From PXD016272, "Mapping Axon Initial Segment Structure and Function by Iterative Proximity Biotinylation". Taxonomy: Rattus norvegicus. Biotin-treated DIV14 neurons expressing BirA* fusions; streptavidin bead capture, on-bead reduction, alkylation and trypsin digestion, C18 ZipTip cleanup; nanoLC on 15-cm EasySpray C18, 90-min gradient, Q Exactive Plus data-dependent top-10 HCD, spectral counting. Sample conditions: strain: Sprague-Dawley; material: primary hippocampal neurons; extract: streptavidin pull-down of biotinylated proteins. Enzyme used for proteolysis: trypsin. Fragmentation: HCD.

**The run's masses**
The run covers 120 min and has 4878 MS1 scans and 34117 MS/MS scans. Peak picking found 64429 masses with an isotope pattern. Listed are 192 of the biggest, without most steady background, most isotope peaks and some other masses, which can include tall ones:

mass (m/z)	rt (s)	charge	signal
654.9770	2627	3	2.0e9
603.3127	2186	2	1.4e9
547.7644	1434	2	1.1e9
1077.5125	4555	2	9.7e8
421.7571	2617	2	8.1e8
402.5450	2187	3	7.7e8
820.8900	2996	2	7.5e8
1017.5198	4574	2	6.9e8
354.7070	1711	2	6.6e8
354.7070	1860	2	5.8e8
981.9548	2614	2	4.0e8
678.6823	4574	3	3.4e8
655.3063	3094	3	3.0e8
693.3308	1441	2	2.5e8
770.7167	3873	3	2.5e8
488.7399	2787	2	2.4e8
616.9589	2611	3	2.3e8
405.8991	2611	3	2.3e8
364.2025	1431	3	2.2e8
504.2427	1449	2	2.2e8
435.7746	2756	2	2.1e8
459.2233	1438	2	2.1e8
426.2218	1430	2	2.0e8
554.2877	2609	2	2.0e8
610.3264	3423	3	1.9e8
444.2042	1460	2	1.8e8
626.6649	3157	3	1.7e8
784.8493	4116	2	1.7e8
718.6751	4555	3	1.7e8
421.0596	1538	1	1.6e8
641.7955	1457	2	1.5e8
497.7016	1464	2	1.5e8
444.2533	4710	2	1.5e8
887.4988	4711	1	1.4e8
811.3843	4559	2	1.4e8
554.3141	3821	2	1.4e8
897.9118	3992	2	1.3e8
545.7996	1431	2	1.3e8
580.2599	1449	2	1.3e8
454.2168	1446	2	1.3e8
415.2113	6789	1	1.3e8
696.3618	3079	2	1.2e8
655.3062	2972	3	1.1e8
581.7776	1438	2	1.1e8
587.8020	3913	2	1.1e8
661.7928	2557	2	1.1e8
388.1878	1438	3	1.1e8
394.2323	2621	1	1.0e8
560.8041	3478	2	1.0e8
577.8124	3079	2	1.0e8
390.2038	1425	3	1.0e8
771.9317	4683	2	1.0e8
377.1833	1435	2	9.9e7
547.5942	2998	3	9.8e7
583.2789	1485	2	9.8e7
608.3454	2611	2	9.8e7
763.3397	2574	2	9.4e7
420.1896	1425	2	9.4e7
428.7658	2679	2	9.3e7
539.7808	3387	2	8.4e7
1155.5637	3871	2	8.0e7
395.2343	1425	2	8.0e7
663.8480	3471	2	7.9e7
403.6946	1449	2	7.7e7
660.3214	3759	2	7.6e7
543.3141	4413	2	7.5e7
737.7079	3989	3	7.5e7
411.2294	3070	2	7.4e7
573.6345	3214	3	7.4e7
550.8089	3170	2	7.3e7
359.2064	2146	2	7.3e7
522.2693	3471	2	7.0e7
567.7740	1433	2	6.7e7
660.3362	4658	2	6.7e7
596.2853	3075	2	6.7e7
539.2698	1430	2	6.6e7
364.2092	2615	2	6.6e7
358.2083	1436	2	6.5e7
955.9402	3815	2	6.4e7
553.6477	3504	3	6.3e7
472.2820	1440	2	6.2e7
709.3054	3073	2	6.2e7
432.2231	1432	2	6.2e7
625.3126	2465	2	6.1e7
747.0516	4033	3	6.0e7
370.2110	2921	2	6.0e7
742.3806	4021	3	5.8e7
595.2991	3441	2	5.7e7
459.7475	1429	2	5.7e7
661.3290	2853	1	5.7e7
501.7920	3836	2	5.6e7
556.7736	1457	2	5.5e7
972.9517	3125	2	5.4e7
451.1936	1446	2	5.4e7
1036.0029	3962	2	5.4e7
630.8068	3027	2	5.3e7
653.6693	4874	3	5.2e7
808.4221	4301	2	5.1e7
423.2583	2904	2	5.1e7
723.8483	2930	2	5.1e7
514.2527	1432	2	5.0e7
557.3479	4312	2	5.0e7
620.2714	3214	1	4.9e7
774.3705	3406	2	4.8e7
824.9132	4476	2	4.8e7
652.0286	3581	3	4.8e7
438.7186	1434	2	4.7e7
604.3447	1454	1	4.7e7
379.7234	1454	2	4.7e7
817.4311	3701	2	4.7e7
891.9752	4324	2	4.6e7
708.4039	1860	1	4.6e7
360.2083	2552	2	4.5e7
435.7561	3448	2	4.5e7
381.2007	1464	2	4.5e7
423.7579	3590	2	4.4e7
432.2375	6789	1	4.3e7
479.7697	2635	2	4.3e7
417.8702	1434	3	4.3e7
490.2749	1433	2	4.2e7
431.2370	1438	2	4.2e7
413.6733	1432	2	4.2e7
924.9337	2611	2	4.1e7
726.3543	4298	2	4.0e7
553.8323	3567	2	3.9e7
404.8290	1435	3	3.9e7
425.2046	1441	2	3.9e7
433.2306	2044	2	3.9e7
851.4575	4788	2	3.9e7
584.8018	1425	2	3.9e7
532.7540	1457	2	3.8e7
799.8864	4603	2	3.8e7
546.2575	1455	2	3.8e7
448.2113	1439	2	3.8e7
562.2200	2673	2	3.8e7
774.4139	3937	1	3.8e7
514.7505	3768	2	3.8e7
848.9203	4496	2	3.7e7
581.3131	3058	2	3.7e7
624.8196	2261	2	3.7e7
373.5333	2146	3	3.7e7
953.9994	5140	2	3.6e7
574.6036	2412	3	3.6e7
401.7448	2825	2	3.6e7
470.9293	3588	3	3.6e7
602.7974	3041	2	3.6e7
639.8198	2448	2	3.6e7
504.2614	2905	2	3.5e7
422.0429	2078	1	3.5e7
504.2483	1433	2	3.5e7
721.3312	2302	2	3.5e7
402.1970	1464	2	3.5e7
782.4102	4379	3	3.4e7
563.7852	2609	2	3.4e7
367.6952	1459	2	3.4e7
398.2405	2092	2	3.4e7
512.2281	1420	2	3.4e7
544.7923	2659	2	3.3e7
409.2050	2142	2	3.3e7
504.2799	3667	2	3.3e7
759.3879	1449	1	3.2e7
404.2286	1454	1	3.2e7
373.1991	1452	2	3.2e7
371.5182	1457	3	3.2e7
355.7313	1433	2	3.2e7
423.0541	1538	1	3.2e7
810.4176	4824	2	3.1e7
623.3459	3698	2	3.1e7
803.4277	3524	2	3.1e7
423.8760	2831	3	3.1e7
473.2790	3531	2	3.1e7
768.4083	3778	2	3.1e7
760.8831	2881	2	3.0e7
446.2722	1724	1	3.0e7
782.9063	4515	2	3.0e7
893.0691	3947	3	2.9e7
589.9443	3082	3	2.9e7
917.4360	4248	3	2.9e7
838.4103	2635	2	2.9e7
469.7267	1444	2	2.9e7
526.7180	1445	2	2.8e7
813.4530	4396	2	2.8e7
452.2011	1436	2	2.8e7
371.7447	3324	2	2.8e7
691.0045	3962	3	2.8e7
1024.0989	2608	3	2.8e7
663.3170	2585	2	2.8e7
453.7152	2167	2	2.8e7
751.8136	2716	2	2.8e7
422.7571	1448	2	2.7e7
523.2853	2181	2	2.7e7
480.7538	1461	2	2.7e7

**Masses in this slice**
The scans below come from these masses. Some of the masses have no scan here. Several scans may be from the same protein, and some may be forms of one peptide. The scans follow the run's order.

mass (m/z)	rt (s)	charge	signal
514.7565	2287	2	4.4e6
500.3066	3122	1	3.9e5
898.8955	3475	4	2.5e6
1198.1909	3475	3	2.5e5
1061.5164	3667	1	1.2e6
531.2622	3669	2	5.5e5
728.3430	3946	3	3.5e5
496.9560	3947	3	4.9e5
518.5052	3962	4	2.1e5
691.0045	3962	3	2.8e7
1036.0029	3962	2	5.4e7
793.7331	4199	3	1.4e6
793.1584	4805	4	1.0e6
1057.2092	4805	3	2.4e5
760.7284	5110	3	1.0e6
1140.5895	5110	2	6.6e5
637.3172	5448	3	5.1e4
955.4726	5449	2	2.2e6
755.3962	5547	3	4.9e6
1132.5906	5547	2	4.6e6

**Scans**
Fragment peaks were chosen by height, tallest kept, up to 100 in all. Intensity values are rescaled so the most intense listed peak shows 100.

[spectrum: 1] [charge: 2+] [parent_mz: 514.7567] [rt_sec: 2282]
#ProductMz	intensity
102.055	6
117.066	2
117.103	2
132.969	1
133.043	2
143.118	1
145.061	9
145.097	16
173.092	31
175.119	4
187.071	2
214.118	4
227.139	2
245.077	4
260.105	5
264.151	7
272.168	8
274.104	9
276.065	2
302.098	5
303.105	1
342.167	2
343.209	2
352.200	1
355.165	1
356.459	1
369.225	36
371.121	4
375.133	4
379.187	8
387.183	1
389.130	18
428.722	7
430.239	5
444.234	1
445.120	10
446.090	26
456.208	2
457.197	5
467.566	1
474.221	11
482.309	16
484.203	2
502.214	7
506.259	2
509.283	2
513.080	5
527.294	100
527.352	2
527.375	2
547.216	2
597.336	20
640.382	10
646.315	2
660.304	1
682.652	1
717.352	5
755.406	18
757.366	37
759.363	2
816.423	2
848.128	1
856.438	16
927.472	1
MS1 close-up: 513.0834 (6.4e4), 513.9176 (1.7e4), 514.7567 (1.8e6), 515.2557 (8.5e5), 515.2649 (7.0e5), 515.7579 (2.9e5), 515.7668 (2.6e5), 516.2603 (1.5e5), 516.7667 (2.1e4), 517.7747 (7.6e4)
Leading candidate: SGEDLPSAPR - secure
Source protein: Neurofascin (Nfasc, P97685)
Fragment matches:
102.055 → imm. E
117.066 → a2
145.061 → b2
175.119 → y1
264.151 → y5²⁺
274.104 → b3
302.098 → int. GED
343.209 → y3
371.121 → b4-H2O
389.130 → b4
430.239 → y4
474.221 → a5
484.203 → b5-H2O
502.214 → b5
509.283 → y5-H2O
527.294 → y5
640.382 → y6
755.406 → y7

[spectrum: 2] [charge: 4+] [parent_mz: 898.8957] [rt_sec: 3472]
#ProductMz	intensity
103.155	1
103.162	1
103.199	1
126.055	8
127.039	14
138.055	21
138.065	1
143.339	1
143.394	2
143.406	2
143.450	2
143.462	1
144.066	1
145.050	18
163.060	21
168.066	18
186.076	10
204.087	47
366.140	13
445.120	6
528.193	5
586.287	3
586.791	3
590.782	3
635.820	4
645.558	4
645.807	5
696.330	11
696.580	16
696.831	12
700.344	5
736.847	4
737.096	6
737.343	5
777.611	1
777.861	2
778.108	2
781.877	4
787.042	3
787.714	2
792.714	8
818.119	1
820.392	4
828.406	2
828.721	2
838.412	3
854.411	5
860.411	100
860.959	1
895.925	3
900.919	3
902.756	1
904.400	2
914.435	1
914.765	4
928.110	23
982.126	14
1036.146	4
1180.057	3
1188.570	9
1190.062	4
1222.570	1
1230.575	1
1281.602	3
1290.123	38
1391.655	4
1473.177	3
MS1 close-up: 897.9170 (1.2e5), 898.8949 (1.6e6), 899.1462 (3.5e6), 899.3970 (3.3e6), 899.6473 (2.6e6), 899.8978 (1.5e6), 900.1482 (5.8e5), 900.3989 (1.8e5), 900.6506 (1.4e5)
Leading candidate: HNFRPGTDFVVEYIDSN(+1216.42)HTK - probable
Source protein: Neurofascin (Nfasc, P97685)
Fragment matches:
138.055 → oxonium HexNAc fragment
144.066 → oxonium HexNAc fragment
168.066 → oxonium HexNAc-2H2O
186.076 → oxonium HexNAc-H2O
204.087 → oxonium HexNAc
366.140 → oxonium HexHexNAc
528.193 → oxonium Hex2HexNAc
586.287 → y5
635.820 → b11²⁺
645.558 → Y1⁴⁺
645.807 → Y1⁴⁺ M+1
696.330 → Y2⁴⁺
696.580 → Y2⁴⁺ M+1
696.831 → Y2⁴⁺ M+2
700.344 → b12²⁺
736.847 → Y3⁴⁺
737.096 → Y3⁴⁺ M+1
737.343 → Y3⁴⁺ M+2
781.877 → b13²⁺
792.714 → Y0³⁺
838.412 → b14²⁺
854.411 → y15-NH3²⁺
860.411 → Y1³⁺
895.925 → b15²⁺
928.110 → Y2³⁺
982.126 → Y3³⁺
1036.146 → Y4³⁺
1188.570 → y10-NH3
1290.123 → Y1²⁺
1391.655 → Y2²⁺

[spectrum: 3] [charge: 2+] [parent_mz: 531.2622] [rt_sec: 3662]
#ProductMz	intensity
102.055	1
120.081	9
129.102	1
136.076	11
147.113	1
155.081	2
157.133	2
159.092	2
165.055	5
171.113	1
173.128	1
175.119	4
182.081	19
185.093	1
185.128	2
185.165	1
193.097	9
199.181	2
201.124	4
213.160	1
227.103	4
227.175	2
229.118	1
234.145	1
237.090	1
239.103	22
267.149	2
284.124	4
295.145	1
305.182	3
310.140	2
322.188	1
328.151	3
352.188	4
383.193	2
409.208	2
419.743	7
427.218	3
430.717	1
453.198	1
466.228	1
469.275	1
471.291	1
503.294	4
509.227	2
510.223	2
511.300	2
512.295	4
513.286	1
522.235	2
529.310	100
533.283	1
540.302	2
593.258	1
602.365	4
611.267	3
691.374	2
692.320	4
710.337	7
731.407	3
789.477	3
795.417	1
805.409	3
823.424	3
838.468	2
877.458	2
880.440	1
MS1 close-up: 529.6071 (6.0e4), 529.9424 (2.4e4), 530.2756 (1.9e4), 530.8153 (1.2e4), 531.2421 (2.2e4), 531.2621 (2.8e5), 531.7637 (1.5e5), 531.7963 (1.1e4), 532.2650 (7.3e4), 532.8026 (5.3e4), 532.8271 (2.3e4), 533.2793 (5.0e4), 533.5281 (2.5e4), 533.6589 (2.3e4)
Leading candidate: GPEPETVIGY - secure
Source protein: Neurofascin (Nfasc, P97685)
Fragment matches:
102.055 → imm. E
136.076 → imm. Y
155.081 → b2
182.081 → y1
239.103 → y2
284.124 → b3
310.140 → int. PET-H2O
328.151 → int. PET
352.188 → y3
427.218 → int. PETV
453.198 → int. PEPE
510.223 → b5
540.302 → int. PETVI
593.258 → b6-H2O
611.267 → b6
692.320 → b7-H2O
710.337 → b7
805.409 → b8-H2O
823.424 → b8
880.440 → b9

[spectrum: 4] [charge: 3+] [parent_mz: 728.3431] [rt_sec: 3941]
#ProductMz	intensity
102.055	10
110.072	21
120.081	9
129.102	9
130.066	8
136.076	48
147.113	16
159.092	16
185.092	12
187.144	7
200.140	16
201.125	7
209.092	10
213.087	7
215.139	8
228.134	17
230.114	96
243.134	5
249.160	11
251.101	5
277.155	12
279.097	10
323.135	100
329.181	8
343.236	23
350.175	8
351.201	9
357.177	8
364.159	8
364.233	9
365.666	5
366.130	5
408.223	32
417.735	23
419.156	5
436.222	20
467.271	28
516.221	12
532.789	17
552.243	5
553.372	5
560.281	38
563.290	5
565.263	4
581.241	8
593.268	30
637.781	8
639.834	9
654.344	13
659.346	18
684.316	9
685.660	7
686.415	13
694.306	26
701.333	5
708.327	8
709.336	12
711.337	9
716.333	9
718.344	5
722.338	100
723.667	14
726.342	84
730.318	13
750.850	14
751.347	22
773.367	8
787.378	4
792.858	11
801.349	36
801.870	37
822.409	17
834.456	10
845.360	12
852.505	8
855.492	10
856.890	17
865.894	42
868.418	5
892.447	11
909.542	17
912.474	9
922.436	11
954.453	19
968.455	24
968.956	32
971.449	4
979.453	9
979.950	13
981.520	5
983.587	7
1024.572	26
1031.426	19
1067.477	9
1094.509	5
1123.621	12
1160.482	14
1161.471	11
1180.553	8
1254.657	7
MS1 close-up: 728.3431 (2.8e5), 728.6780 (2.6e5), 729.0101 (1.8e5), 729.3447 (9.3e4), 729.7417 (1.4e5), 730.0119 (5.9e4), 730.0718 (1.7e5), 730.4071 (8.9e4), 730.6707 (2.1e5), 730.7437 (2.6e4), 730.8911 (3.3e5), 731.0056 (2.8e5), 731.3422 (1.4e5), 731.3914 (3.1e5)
Leading candidate: QPNLETINLEWDHPEHPN - secure
Source protein: Neurofascin (Nfasc, P97685)
Fragment matches:
102.055 → imm. E
110.072 → imm. H
159.092 → imm. W
187.144 → int. TI-CO
200.140 → int. NL-CO
209.092 → b2-NH3
213.087 → y2-NH3
215.139 → int. TI
228.134 → int. NL
230.114 → y2
243.134 → int. LE
323.135 → b3-NH3
329.181 → int. TIN
357.177 → int. NLE
364.159 → int. HPE
365.666 → y6²⁺
436.222 → b4-NH3
516.221 → y8²⁺
565.263 → b5-NH3
593.268 → y5
685.660 → y17³⁺
694.306 → y11²⁺
722.338 → precursor-H2O³⁺
730.318 → y6
750.850 → y12²⁺
751.347 → y12²⁺ M+1
787.378 → b13-NH3²⁺
792.858 → y13-NH3²⁺
845.360 → y7
856.890 → y14-H2O²⁺
865.894 → y14²⁺
892.447 → b8-H2O
922.436 → y15²⁺
968.455 → b16-H2O²⁺
968.956 → b16-NH3²⁺
979.453 → y16²⁺
979.950 → y16²⁺ M+1
1031.426 → y8
1160.482 → y9

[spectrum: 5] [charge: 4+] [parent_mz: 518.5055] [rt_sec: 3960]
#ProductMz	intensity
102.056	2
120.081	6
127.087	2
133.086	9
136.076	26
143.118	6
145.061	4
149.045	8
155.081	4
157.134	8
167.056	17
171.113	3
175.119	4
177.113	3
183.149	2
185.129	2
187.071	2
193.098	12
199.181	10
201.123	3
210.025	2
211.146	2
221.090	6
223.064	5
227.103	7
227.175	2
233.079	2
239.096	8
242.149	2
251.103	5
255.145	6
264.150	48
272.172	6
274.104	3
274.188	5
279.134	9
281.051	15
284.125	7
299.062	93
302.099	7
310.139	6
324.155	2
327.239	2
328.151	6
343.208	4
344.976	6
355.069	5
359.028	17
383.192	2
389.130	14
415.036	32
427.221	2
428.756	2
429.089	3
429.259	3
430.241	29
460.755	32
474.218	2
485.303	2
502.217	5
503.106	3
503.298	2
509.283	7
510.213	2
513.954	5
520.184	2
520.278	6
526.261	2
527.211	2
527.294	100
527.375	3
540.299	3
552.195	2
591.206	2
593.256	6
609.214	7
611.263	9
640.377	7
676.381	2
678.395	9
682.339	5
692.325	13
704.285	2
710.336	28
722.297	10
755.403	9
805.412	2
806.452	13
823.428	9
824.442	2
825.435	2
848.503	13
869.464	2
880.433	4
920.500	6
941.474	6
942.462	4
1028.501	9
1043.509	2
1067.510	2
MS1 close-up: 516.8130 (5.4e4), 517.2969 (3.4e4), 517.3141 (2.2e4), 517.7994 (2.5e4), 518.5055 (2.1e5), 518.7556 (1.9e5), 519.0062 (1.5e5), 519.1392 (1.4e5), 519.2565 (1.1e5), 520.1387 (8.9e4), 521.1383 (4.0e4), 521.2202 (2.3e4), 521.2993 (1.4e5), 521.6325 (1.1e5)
Compared with scan 3, this peptide measures about 1009.48 Da heavier. Shared peaks include scan 3's b2, b3, b5, b6, b7, b8 and b9.
Leading candidate: GPEPETVIGYSGEDLPSAPR - secure
Source protein: Neurofascin (Nfasc, P97685)
Fragment matches:
102.056 → imm. E
127.087 → a2
136.076 → imm. Y
143.118 → int. IG-CO
145.061 → int. SG
155.081 → b2
171.113 → int. IG
175.119 → y1
183.149 → int. LP-CO
187.071 → int. GE
193.098 → int. GY-CO
201.123 → int. TV
211.146 → int. LP
221.090 → int. GY
227.103 → int. PE
251.103 → int. YS
255.145 → y2-NH3
264.150 → y5²⁺
272.172 → y2
274.104 → int. SGE
284.125 → b3
302.099 → int. GED
310.139 → int. PET-H2O
324.155 → int. PEP
328.151 → int. PET
343.208 → y3
389.130 → int. SGED
427.221 → int. PETV
430.241 → y4
509.283 → y5-H2O
510.213 → b5
527.294 → y5
540.299 → int. PETVI
593.256 → b6-H2O
611.263 → b6
640.377 → y6
682.339 → a7
692.325 → b7-H2O
710.336 → b7
755.403 → y7
805.412 → b8-H2O
823.428 → b8
880.433 → b9
941.474 → y9
1028.501 → y10
1043.509 → b10

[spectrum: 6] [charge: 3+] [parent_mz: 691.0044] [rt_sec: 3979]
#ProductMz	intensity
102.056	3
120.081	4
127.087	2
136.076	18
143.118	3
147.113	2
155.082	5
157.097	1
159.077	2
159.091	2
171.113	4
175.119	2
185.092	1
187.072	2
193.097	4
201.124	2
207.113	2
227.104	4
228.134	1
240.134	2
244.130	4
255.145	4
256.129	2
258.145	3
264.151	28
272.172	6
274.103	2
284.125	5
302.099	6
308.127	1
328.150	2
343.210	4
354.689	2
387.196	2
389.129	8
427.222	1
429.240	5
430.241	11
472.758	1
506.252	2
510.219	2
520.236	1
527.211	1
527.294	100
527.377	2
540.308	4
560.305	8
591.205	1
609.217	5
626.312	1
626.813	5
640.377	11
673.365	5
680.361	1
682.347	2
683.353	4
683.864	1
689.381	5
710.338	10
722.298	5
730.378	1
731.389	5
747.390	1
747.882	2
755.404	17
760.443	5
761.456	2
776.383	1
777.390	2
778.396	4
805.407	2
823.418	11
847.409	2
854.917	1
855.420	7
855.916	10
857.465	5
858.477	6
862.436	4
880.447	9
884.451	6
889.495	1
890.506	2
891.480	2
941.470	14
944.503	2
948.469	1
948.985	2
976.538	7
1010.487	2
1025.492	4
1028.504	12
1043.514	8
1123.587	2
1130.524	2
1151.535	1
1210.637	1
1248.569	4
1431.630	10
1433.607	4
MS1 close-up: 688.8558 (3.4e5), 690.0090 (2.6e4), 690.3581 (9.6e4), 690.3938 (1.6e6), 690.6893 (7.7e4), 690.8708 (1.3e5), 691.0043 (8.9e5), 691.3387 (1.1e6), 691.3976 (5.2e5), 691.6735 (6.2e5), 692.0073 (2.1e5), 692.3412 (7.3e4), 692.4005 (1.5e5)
The same neutral mass as scan 5, in a different charge state and at about the same time. The peaks in common include scan 5's y3, y4, y5, y5²⁺, y6, y7, y9 and y10.
Leading candidate: GPEPETVIGYSGEDLPSAPR - secure
Source protein: Neurofascin (Nfasc, P97685)
Fragment matches:
102.056 → imm. E
127.087 → a2
136.076 → imm. Y
143.118 → int. IG-CO
155.082 → b2
157.097 → int. PS-CO
159.077 → int. SA
171.113 → int. IG
175.119 → y1
185.092 → int. PS
187.072 → int. GE
201.124 → int. TV
207.113 → y4-NH3²⁺
227.104 → int. PE
255.145 → y2-NH3
256.129 → a3
264.151 → y5²⁺
272.172 → y2
274.103 → int. SGE
284.125 → b3
302.099 → int. GED
308.127 → int. GYS
328.150 → int. PET
343.210 → y3
389.129 → int. SGED
427.222 → int. PETV
430.241 → y4
510.219 → b5
527.294 → y5
640.377 → y6
710.338 → b7
755.404 → y7
805.407 → b8-H2O
823.418 → b8
862.436 → b9-H2O
880.447 → b9
884.451 → y8
941.470 → y9
1010.487 → y10-H2O
1025.492 → b10-H2O
1028.504 → y10
1043.514 → b10
1130.524 → b11
1431.630 → b14

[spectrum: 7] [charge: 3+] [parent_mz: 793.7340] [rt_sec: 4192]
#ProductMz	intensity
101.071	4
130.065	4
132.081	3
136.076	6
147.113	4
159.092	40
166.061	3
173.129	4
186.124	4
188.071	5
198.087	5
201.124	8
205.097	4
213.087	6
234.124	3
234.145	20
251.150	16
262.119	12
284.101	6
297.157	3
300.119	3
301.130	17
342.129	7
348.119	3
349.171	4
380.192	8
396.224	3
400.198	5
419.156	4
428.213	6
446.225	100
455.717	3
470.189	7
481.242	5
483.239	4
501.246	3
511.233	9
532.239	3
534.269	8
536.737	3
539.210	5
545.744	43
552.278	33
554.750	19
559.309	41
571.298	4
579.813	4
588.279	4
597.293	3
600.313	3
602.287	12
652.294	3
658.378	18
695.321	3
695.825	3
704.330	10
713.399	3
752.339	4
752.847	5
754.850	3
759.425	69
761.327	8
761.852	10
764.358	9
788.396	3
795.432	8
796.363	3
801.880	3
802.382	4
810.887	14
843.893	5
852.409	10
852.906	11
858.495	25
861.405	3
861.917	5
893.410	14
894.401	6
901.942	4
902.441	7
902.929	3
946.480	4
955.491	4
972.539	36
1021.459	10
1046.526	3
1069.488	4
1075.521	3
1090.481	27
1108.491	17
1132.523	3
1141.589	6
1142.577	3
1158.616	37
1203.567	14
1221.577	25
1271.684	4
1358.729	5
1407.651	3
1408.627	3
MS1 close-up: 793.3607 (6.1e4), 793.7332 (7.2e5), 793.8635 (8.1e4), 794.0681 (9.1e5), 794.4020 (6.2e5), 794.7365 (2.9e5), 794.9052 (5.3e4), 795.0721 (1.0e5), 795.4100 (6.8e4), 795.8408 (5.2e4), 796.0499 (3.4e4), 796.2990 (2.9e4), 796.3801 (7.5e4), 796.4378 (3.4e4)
Leading candidate: IHETAPDEQSIWNVTVLPN(+0.98)SK - secure
Source protein: Neurofascin (Nfasc, P97685)
Fragment matches:
101.071 → imm. Q
147.113 → y1
159.092 → imm. W
173.129 → int. SI-CO
201.124 → int. SI
213.087 → int. PD
234.145 → y2
251.150 → b2
300.119 → int. PN(+0.98)S
301.130 → int. WN
342.129 → int. PDE
349.171 → y3
380.192 → b3
400.198 → int. WNV
428.213 → y4-H2O
446.225 → y4
470.189 → int. PDEQ
481.242 → b4
501.246 → int. SIWN
511.233 → b9²⁺
534.269 → b5-H2O
545.744 → b10-H2O²⁺
552.278 → b5
554.750 → b10²⁺
559.309 → y5
571.298 → y10-NH3²⁺
579.813 → y10²⁺
602.287 → b11-H2O²⁺
658.378 → y6
695.321 → b12-H2O²⁺
695.825 → b12-H2O²⁺ M+1
704.330 → b12²⁺
759.425 → y7
764.358 → b7
801.880 → b14-H2O²⁺
802.382 → b14-H2O²⁺ M+1
810.887 → b14²⁺
852.409 → b15-H2O²⁺
852.906 → b15-H2O²⁺ M+1
858.495 → y8
861.405 → b15²⁺
901.942 → b16-H2O²⁺
902.441 → b16-H2O²⁺ M+1
972.539 → y9
1021.459 → b9
1090.481 → b10-H2O
1108.491 → b10
1141.589 → y10-NH3
1158.616 → y10
1203.567 → b11-H2O
1221.577 → b11
1358.729 → y12
1407.651 → b12

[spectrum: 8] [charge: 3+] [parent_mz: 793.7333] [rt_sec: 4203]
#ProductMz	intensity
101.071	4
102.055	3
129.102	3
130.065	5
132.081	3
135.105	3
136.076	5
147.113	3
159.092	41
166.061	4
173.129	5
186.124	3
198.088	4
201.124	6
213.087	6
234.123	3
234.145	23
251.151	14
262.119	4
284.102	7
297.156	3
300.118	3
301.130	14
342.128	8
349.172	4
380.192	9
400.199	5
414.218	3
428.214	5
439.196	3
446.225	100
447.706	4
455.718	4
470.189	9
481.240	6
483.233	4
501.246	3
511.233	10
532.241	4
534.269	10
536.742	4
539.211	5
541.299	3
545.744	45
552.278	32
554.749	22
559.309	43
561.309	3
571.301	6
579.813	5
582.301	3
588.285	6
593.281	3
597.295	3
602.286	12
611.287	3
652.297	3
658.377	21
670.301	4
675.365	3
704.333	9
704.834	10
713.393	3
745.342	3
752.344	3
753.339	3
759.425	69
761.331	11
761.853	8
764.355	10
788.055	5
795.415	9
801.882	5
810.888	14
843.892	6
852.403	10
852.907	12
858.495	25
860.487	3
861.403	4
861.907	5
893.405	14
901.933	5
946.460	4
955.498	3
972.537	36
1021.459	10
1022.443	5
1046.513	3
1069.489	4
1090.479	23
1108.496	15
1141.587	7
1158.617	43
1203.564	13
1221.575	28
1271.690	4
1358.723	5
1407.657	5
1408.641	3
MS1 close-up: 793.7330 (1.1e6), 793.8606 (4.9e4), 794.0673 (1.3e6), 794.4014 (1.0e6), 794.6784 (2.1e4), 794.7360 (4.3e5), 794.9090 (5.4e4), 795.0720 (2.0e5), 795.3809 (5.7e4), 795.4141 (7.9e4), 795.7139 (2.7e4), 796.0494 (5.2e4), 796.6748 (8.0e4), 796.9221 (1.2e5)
The same precursor as scan 7 and at about the same time. The peaks in common include scan 7's y5, y6, y7, y8, y9, y10, y10²⁺ and y12.
Leading candidate: IHETAPDEQSIWNVTVLPN(+0.98)SK - secure
Source protein: Neurofascin (Nfasc, P97685)
Fragment matches:
101.071 → imm. Q
102.055 → imm. E
129.102 → y1-H2O
147.113 → y1
159.092 → imm. W
173.129 → int. SI-CO
201.124 → int. SI
213.087 → int. PD
234.145 → y2
251.151 → b2
300.118 → int. PN(+0.98)S
301.130 → int. WN
342.128 → int. PDE
349.172 → y3
380.192 → b3
400.199 → int. WNV
428.214 → y4-H2O
439.196 → int. HETA
446.225 → y4
470.189 → int. PDEQ
481.240 → b4
501.246 → int. SIWN
511.233 → b9²⁺
534.269 → b5-H2O
541.299 → y5-H2O
545.744 → b10-H2O²⁺
552.278 → b5
554.749 → b10²⁺
559.309 → y5
571.301 → y10-NH3²⁺
579.813 → y10²⁺
602.286 → b11-H2O²⁺
611.287 → b11²⁺
658.377 → y6
670.301 → int. PDEQSI
704.333 → b12²⁺
704.834 → b12²⁺ M+1
752.344 → b13-H2O²⁺
759.425 → y7
764.355 → b7
788.055 → precursor-NH3³⁺
801.882 → b14-H2O²⁺
810.888 → b14²⁺
852.403 → b15-H2O²⁺
852.907 → b15-H2O²⁺ M+1
858.495 → y8
861.403 → b15²⁺
861.907 → b15²⁺ M+1
893.405 → b8
901.933 → b16-H2O²⁺
972.537 → y9
1021.459 → b9
1090.479 → b10-H2O
1108.496 → b10
1141.587 → y10-NH3
1158.617 → y10
1203.564 → b11-H2O
1221.575 → b11
1271.690 → y11
1358.723 → y12
1407.657 → b12

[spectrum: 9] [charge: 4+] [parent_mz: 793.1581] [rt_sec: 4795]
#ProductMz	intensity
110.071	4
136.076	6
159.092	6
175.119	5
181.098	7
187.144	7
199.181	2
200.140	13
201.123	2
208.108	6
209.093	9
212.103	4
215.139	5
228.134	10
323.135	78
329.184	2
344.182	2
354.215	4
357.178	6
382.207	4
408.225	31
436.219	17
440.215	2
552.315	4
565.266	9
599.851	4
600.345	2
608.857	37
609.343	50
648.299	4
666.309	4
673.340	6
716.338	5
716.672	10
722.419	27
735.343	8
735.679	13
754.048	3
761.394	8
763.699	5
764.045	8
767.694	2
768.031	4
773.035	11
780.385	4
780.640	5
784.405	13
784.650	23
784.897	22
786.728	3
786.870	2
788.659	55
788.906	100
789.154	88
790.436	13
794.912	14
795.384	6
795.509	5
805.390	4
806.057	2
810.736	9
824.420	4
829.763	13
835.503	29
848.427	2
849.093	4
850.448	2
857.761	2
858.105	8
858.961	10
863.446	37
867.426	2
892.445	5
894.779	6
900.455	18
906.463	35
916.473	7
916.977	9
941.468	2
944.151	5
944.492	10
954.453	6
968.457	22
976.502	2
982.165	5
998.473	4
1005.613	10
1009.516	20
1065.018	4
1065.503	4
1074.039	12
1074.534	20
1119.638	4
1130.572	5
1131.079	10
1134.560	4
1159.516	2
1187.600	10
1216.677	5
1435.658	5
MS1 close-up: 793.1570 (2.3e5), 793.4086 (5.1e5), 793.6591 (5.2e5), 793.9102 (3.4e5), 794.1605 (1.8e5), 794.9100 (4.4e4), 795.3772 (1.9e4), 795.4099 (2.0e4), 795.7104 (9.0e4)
Relative to scan 4, this peptide measures about 986.60 Da heavier. Moved by the same mass, divided by the ion's charge: that scan's y6²⁺ to 858.961 (y15²⁺ here), y8²⁺ to 1009.516 (y17²⁺ here), y11²⁺ to 1187.600 (y20²⁺ here).
Leading candidate: QPNLETINLEWDHPEHPNGILIGYTLR - secure
Source protein: Neurofascin (Nfasc, P97685)
Fragment matches:
110.071 → imm. H
136.076 → imm. Y
159.092 → imm. W
175.119 → y1
187.144 → int. TI-CO
200.140 → int. NL-CO
208.108 → b2-H2O
209.093 → b2-NH3
212.103 → int. PN
215.139 → int. TI
228.134 → int. NL
323.135 → b3-NH3
329.184 → int. TIN
344.182 → int. LET
357.178 → int. NLE
382.207 → int. PNGI
436.219 → b4-NH3
552.315 → y4
565.266 → b5-NH3
599.851 → y11-H2O²⁺
600.345 → y11-NH3²⁺
608.857 → y11²⁺
609.343 → y5
666.309 → b6-NH3
673.340 → y17³⁺
722.419 → y6
754.048 → y19³⁺
786.870 → b13-H2O²⁺
788.659 → precursor-H2O⁴⁺
788.906 → precursor-NH3⁴⁺
789.154 → precursor-NH3⁴⁺ M+1
790.436 → y14²⁺
829.763 → y21³⁺
835.503 → y7
850.448 → y15-NH3²⁺
858.961 → y15²⁺
863.446 → y22³⁺
892.445 → b8-H2O
906.463 → y23³⁺
916.473 → y16²⁺
916.977 → y16²⁺ M+1
944.151 → y24³⁺
944.492 → y24³⁺ M+1
968.457 → b16-H2O²⁺
982.165 → y25³⁺
1005.613 → y9
1009.516 → y17²⁺
1065.018 → y18-H2O²⁺
1074.039 → y18²⁺
1074.534 → y18²⁺ M+1
1119.638 → y10
1130.572 → y19²⁺
1131.079 → y19²⁺ M+1
1134.560 → b10-H2O
1187.600 → y20²⁺

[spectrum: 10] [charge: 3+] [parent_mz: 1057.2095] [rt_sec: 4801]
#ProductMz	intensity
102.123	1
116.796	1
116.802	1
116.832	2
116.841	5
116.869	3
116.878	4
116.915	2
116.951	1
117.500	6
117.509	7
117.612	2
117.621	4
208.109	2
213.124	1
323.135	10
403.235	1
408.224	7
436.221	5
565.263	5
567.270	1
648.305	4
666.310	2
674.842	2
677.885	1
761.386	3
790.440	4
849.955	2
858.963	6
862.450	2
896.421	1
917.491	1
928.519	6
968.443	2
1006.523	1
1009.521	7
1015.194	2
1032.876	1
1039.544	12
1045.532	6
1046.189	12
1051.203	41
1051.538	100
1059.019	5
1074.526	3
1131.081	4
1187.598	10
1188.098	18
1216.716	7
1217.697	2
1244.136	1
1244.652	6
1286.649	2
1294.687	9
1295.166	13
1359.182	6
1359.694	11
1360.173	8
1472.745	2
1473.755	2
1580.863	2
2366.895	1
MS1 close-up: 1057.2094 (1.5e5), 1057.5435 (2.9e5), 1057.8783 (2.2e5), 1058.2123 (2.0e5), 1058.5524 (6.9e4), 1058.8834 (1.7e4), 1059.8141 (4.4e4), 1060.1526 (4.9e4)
The same neutral mass as scan 9, in a different charge state and at about the same time. The peaks in common include scan 9's y14²⁺, y15²⁺, y17²⁺ and y20²⁺.
Leading candidate: QPNLETINLEWDHPEHPNGILIGYTLR - probable
Source protein: Neurofascin (Nfasc, P97685)
Fragment matches:
208.109 → b2-H2O
323.135 → b3-NH3
436.221 → b4-NH3
565.263 → b5-NH3
666.310 → b6-NH3
790.440 → y14²⁺
849.955 → y15-H2O²⁺
858.963 → y15²⁺
968.443 → b16-H2O²⁺
1006.523 → b9-NH3
1009.521 → y17²⁺
1051.203 → precursor-H2O³⁺
1051.538 → precursor-NH3³⁺
1187.598 → y20²⁺
1188.098 → y20²⁺ M+1
1216.716 → y11
1244.136 → y21²⁺
1294.687 → y22²⁺
1359.182 → y23²⁺
1359.694 → y23²⁺ M+1
1472.745 → y25²⁺

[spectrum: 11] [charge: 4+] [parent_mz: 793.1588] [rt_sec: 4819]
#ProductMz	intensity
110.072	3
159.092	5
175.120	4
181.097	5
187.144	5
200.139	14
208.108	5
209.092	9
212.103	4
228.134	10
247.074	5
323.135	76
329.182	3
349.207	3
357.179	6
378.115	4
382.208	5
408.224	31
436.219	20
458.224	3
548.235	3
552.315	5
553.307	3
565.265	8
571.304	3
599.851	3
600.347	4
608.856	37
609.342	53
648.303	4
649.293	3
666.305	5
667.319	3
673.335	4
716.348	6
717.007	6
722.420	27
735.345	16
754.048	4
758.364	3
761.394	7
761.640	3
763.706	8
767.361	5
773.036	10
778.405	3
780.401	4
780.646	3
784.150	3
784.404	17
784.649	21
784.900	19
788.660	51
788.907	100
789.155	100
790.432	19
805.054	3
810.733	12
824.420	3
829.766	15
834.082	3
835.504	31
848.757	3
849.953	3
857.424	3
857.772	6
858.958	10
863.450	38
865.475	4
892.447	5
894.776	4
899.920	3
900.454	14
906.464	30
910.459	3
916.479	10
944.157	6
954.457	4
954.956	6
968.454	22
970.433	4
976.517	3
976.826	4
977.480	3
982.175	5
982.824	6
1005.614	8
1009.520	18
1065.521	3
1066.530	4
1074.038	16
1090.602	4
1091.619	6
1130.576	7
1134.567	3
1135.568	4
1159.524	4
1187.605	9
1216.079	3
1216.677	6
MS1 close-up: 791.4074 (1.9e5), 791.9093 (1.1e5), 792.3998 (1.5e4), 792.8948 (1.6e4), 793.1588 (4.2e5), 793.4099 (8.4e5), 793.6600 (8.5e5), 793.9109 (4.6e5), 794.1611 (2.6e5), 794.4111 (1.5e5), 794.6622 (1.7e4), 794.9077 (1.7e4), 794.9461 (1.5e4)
Same neutral mass as scan 10, in a different charge state and at about the same time. The peaks in common include scan 10's y14²⁺, y15²⁺, y17²⁺ and y20²⁺.
Leading candidate: QPNLETINLEWDHPEHPNGILIGYTLR - secure
Source protein: Neurofascin (Nfasc, P97685)
Fragment matches:
110.072 → imm. H
159.092 → imm. W
175.120 → y1
200.139 → int. NL-CO
208.108 → b2-H2O
209.092 → b2-NH3
212.103 → int. PN
228.134 → int. NL
323.135 → b3-NH3
329.182 → int. TIN
357.179 → int. NLE
382.208 → int. PNGI
436.219 → b4-NH3
458.224 → int. NLET
552.315 → y4
565.265 → b5-NH3
599.851 → y11-H2O²⁺
600.347 → y11-NH3²⁺
608.856 → y11²⁺
609.342 → y5
666.305 → b6-NH3
673.335 → y17³⁺
722.420 → y6
754.048 → y19³⁺
778.405 → b7-H2O
788.660 → precursor-H2O⁴⁺
788.907 → precursor-NH3⁴⁺
789.155 → precursor-NH3⁴⁺ M+1
790.432 → y14²⁺
829.766 → y21³⁺
835.504 → y7
849.953 → y15-H2O²⁺
858.958 → y15²⁺
863.450 → y22³⁺
892.447 → b8-H2O
899.920 → b15-H2O²⁺
906.464 → y23³⁺
910.459 → b8
916.479 → y16²⁺
944.157 → y24³⁺
968.454 → b16-H2O²⁺
982.175 → y25³⁺
1005.614 → y9
1009.520 → y17²⁺
1065.521 → y18-NH3²⁺
1074.038 → y18²⁺
1130.576 → y19²⁺
1134.567 → b10-H2O
1135.568 → b10-NH3
1187.605 → y20²⁺
1216.079 → b21-NH3²⁺

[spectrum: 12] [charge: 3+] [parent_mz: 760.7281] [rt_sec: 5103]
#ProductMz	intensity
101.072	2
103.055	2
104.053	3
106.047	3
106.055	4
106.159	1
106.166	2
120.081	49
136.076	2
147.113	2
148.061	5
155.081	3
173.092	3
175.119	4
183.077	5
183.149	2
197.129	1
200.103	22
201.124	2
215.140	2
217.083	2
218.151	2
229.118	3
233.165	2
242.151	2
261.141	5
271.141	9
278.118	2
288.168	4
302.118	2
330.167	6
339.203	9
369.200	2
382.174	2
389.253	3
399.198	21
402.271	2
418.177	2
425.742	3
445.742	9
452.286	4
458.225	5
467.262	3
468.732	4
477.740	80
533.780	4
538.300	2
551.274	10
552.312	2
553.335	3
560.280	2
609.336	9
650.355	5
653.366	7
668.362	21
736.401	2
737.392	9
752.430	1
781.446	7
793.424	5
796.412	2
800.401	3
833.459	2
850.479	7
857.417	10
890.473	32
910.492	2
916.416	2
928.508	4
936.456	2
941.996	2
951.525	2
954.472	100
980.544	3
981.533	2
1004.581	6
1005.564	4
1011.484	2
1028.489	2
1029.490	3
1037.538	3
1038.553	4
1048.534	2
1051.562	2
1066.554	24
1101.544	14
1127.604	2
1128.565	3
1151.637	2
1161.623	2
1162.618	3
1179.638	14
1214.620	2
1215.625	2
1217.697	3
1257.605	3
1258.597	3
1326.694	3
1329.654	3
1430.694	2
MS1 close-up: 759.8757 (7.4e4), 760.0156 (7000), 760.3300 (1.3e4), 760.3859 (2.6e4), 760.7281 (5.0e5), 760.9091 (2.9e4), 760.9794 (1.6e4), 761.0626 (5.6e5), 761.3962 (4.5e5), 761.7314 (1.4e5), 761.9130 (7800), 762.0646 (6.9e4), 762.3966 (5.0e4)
Leading candidate: AQAQPIQLTDLFPGM(+15.99)TYTLR - secure
Source protein: Neurofascin (Nfasc, P97685)
Fragment matches:
101.072 → imm. Q
104.053 → imm. M
120.081 → imm. F
136.076 → imm. Y
155.081 → int. PG
175.119 → y1
183.077 → b2-NH3
197.129 → int. LT-H2O
200.103 → b2
201.124 → int. DL-CO
215.140 → int. LT
217.083 → int. TD
229.118 → int. DL
242.151 → int. IQ
271.141 → b3
302.118 → int. PGM(+15.99)
330.167 → int. LTD
339.203 → int. QPI
382.174 → b4-NH3
389.253 → y3
399.198 → b4
445.742 → y8-CH4SO²⁺
452.286 → int. PIQL
458.225 → int. QLTD
467.262 → int. QPIQ
468.732 → y8-H2O²⁺
477.740 → y8²⁺
551.274 → y9²⁺
552.312 → y4
553.335 → int. PIQLT
609.336 → b6
653.366 → y5
668.362 → int. PIQLTD
736.401 → y6-CH4SO
737.392 → b7
793.424 → y7-CH4SO
800.401 → y6
833.459 → b8-NH3
850.479 → b8
857.417 → y7
890.473 → y8-CH4SO
936.456 → y8-H2O
951.525 → b9
954.472 → y8
1037.538 → y9-CH4SO
1038.553 → a10
1048.534 → b10-H2O
1066.554 → b10
1101.544 → y9
1151.637 → a11
1161.623 → b11-H2O
1162.618 → b11-NH3
1179.638 → b11
1214.620 → y10
1215.625 → y10 M+1
1326.694 → b12
1329.654 → y11
1430.694 → y12

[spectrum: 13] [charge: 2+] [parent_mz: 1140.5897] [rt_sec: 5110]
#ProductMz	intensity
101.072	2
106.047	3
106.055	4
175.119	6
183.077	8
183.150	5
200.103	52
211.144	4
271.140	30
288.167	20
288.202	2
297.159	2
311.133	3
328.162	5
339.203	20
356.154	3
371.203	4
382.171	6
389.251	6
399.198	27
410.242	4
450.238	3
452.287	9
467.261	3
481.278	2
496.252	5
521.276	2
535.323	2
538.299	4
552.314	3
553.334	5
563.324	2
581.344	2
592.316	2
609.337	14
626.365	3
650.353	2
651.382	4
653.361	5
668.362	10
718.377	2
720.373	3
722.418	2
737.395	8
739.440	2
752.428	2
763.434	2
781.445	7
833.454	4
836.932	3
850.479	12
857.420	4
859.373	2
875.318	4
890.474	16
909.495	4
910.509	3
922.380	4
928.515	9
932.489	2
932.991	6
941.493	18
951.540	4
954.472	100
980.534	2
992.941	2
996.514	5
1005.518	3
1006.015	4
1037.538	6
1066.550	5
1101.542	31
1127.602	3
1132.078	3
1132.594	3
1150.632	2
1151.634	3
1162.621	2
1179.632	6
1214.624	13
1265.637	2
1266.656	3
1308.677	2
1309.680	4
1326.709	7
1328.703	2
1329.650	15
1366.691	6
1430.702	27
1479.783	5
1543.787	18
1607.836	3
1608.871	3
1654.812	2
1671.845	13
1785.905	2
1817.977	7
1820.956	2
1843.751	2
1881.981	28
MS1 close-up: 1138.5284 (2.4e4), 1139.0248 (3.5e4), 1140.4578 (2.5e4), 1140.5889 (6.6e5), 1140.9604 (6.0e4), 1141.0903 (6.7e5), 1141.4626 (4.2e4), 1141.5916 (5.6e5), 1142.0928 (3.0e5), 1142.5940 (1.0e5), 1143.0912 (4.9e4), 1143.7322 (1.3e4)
The same neutral mass as scan 12, at another charge and at about the same time. Recurring here: that scan's y4, y5, y7, y8, y9, y10, y11 and y12.
Leading candidate: AQAQPIQLTDLFPGM(+15.99)TYTLR - secure
Source protein: Neurofascin (Nfasc, P97685)
Fragment matches:
101.072 → imm. Q
175.119 → y1
183.077 → b2-NH3
183.150 → int. PI-CO
200.103 → b2
211.144 → int. PI
271.140 → b3
288.202 → y2
297.159 → int. AQP
328.162 → int. QAQ
339.203 → int. QPI
371.203 → a4
382.171 → b4-NH3
389.251 → y3
399.198 → b4
410.242 → int. AQPI
452.287 → int. PIQL
467.261 → int. QPIQ
496.252 → b5
552.314 → y4
553.334 → int. PIQLT
581.344 → a6
609.337 → b6
653.361 → y5
668.362 → int. PIQLTD
720.373 → b7-NH3
737.395 → b7
833.454 → b8-NH3
850.479 → b8
857.420 → y7
890.474 → y8-CH4SO
909.495 → y16-CH4SO²⁺
932.489 → y16-H2O²⁺
941.493 → y16²⁺
954.472 → y8
996.514 → y17-H2O²⁺
1005.518 → y17²⁺
1006.015 → y17²⁺ M+1
1037.538 → y9-CH4SO
1066.550 → b10
1101.542 → y9
1132.078 → precursor-NH3²⁺
1150.632 → y10-CH4SO
1151.634 → y10-CH4SO M+1
1162.621 → b11-NH3
1179.632 → b11
1214.624 → y10
1309.680 → b12-NH3
1326.709 → b12
1329.650 → y11
1430.702 → y12
1479.783 → y13-CH4SO
1543.787 → y13
1607.836 → y14-CH4SO
1654.812 → y14-NH3
1671.845 → y14
1817.977 → y16-CH4SO
1881.981 → y16

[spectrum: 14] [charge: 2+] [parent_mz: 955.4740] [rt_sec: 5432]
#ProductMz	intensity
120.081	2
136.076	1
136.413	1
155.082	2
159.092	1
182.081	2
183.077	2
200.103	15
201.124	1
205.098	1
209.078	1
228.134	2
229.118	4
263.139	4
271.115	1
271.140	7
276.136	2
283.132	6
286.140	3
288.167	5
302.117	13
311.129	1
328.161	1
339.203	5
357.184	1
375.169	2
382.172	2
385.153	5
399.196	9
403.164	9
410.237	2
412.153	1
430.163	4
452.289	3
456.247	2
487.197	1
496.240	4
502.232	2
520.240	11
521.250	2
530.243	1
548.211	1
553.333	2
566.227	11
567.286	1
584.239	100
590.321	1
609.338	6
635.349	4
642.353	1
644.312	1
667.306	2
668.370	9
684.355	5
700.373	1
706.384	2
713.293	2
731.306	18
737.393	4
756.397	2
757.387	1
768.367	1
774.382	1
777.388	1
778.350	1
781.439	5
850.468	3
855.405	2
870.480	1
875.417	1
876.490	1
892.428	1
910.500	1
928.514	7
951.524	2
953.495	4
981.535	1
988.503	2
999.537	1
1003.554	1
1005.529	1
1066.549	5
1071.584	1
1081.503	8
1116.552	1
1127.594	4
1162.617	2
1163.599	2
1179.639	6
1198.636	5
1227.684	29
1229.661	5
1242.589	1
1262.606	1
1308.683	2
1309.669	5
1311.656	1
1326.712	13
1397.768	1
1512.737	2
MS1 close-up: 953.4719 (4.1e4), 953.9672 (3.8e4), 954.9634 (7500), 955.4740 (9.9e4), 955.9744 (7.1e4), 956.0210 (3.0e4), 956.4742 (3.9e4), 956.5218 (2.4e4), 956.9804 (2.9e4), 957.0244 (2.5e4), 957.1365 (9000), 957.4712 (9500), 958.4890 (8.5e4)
Compared with scan 12, the neutral mass is about 370.23 Da lighter. Recurring here: that scan's b4, b6, b7, b8, b9, b10, b11 and b12. Shifted by that mass: that scan's y4 to 182.081 (y1 here), y5 to 283.132 (y2 here), y6 to 430.163 (y3 here), y8 to 584.239 (y5 here), y9 to 731.306 (y6 here).
Leading candidate: AQAQPIQLTDLFPGM(+15.99)TY - secure
Source protein: Neurofascin (Nfasc, P97685)
Fragment matches:
120.081 → imm. F
136.076 → imm. Y
155.082 → int. PG
182.081 → y1
183.077 → b2-NH3
200.103 → b2
201.124 → int. DL-CO
229.118 → int. DL
271.140 → b3
283.132 → y2
302.117 → int. PGM(+15.99)
328.161 → int. QAQ
339.203 → int. QPI
382.172 → b4-NH3
399.196 → b4
403.164 → int. PGM(+15.99)T
410.237 → int. AQPI
412.153 → y3-H2O
430.163 → y3
452.289 → int. PIQL
520.240 → y5-CH4SO
553.333 → int. PIQLT
566.227 → y5-H2O
584.239 → y5
609.338 → b6
667.306 → y6-CH4SO
713.293 → y6-H2O
731.306 → y6
737.393 → b7
850.468 → b8
951.524 → b9
1066.549 → b10
1162.617 → b11-NH3
1179.639 → b11
1308.683 → b12-H2O
1309.669 → b12-NH3
1326.712 → b12

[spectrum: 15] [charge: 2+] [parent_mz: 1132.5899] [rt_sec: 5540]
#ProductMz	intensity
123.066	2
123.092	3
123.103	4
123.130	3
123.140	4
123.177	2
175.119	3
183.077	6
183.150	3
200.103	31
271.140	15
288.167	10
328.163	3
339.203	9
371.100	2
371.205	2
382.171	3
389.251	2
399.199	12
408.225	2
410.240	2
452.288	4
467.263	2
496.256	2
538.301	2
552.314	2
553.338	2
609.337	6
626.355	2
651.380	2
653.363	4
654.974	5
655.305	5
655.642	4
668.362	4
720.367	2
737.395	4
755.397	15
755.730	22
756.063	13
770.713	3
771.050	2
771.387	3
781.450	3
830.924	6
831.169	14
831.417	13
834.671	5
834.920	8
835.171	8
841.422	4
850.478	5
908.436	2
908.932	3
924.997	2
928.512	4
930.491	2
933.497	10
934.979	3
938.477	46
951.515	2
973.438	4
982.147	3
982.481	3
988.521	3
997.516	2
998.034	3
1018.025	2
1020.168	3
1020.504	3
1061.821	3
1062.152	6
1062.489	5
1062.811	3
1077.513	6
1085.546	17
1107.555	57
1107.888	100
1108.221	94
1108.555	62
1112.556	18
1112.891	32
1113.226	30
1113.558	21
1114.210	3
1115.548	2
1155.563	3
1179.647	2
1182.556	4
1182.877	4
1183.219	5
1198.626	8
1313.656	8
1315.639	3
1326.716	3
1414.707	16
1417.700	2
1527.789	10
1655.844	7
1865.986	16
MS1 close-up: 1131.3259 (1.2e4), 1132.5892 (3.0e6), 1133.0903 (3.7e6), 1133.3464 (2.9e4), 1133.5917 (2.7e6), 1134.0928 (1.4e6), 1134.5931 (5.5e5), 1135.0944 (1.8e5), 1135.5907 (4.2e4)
Relative to scan 12, this peptide measures about 16.00 Da lighter. Shared peaks include scan 12's b7, b8, b11, b12, y1, y3, y4 and y5. Shifted by that mass: scan 12's y7 to 841.422, y8 to 938.477, y9 to 1085.546, y10 to 1198.626, y11 to 1313.656.
Leading candidate: AQAQPIQLTDLFPGMTYTLR - secure
Source protein: Neurofascin (Nfasc, P97685)
Fragment matches:
175.119 → y1
183.077 → b2-NH3
200.103 → b2
271.140 → b3
328.163 → int. QAQ
339.203 → int. QPI
371.205 → a4
382.171 → b4-NH3
389.251 → y3
399.199 → b4
410.240 → int. AQPI
452.288 → int. PIQL
467.263 → int. QPIQ
496.256 → b5
552.314 → y4
553.338 → int. PIQLT
609.337 → b6
653.363 → y5
668.362 → int. PIQLTD
720.367 → b7-NH3
737.395 → b7
755.397 → y13-H2O²⁺
841.422 → y7
850.478 → b8
933.497 → y16²⁺
938.477 → y8
988.521 → y17-H2O²⁺
997.516 → y17²⁺
1085.546 → y9
1179.647 → b11
1198.626 → y10
1313.656 → y11
1326.716 → b12
1414.707 → y12
1527.789 → y13
1655.844 → y14
1865.986 → y16

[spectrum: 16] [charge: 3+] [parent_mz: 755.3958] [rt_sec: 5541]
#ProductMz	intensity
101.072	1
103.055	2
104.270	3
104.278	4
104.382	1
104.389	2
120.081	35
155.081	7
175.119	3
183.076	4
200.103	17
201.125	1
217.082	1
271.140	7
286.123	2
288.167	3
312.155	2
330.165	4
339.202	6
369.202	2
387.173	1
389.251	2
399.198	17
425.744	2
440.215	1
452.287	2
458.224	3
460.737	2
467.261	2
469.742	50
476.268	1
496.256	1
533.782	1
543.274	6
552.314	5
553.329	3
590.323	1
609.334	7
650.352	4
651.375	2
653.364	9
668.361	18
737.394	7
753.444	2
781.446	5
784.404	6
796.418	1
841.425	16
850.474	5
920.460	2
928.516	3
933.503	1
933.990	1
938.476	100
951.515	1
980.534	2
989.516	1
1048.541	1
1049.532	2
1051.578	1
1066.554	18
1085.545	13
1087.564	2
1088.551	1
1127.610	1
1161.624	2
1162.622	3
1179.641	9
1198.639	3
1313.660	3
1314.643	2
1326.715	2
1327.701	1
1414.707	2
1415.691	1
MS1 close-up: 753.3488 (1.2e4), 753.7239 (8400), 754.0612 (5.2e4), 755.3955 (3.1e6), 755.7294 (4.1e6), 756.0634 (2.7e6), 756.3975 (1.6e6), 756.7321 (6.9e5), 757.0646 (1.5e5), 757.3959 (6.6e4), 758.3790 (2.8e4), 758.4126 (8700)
The same neutral mass as scan 15, at another charge and at about the same time. Shared peaks include scan 15's y5, y7, y8, y9, y10, y11, y12 and y16²⁺.
Leading candidate: AQAQPIQLTDLFPGMTYTLR - secure
Source protein: Neurofascin (Nfasc, P97685)
Fragment matches:
101.072 → imm. Q
120.081 → imm. F
155.081 → int. PG
175.119 → y1
183.076 → b2-NH3
200.103 → b2
217.082 → int. TD
271.140 → b3
286.123 → int. PGM
312.155 → int. LTD-H2O
330.165 → int. LTD
339.202 → int. QPI
387.173 → int. PGMT
389.251 → y3
399.198 → b4
452.287 → int. PIQL
458.224 → int. QLTD
460.737 → y8-H2O²⁺
467.261 → int. QPIQ
469.742 → y8²⁺
496.256 → b5
543.274 → y9²⁺
552.314 → y4
609.334 → b6
653.364 → y5
668.361 → int. PIQLTD
737.394 → b7
784.404 → y6
841.425 → y7
850.474 → b8
920.460 → y8-H2O
933.503 → y16²⁺
938.476 → y8
1048.541 → b10-H2O
1049.532 → b10-NH3
1066.554 → b10
1085.545 → y9
1088.551 → y19-NH3²⁺
1161.624 → b11-H2O
1179.641 → b11
1198.639 → y10
1313.660 → y11
1326.715 → b12
1414.707 → y12

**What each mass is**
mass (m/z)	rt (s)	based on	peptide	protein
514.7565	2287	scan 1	SGEDLPSAPR	Nfasc
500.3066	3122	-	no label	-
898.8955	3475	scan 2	HNFRPGTDFVVEYIDSN(+1216.42)HTK	Nfasc
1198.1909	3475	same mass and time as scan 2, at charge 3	HNFRPGTDFVVEYIDSN(+1216.42)HTK	Nfasc
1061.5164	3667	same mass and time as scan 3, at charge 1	GPEPETVIGY	Nfasc
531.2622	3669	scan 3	GPEPETVIGY	Nfasc
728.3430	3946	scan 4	QPNLETINLEWDHPEHPN	Nfasc
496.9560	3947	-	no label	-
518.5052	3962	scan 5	GPEPETVIGYSGEDLPSAPR	Nfasc
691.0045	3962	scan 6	GPEPETVIGYSGEDLPSAPR	Nfasc
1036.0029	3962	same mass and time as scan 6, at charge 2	GPEPETVIGYSGEDLPSAPR	Nfasc
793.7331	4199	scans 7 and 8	IHETAPDEQSIWNVTVLPN(+0.98)SK	Nfasc
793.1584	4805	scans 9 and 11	QPNLETINLEWDHPEHPNGILIGYTLR	Nfasc
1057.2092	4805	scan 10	QPNLETINLEWDHPEHPNGILIGYTLR	Nfasc
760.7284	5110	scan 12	AQAQPIQLTDLFPGM(+15.99)TYTLR	Nfasc
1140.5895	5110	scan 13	AQAQPIQLTDLFPGM(+15.99)TYTLR	Nfasc
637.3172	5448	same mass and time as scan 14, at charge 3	AQAQPIQLTDLFPGM(+15.99)TY	Nfasc
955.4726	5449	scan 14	AQAQPIQLTDLFPGM(+15.99)TY	Nfasc
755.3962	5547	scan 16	AQAQPIQLTDLFPGMTYTLR	Nfasc
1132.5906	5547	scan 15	AQAQPIQLTDLFPGMTYTLR	Nfasc

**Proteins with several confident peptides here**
- Scans 1, 2, 3, 4, 5, 6, 7, 8, 9, 10, 11, 12, 13, 14, 15 and 16: 9 peptides of Neurofascin (Nfasc, P97685). These scans cover residues 810-829, 835-861, 1003-1023, 1031-1050 and 1057-1076 of its 1240 residues.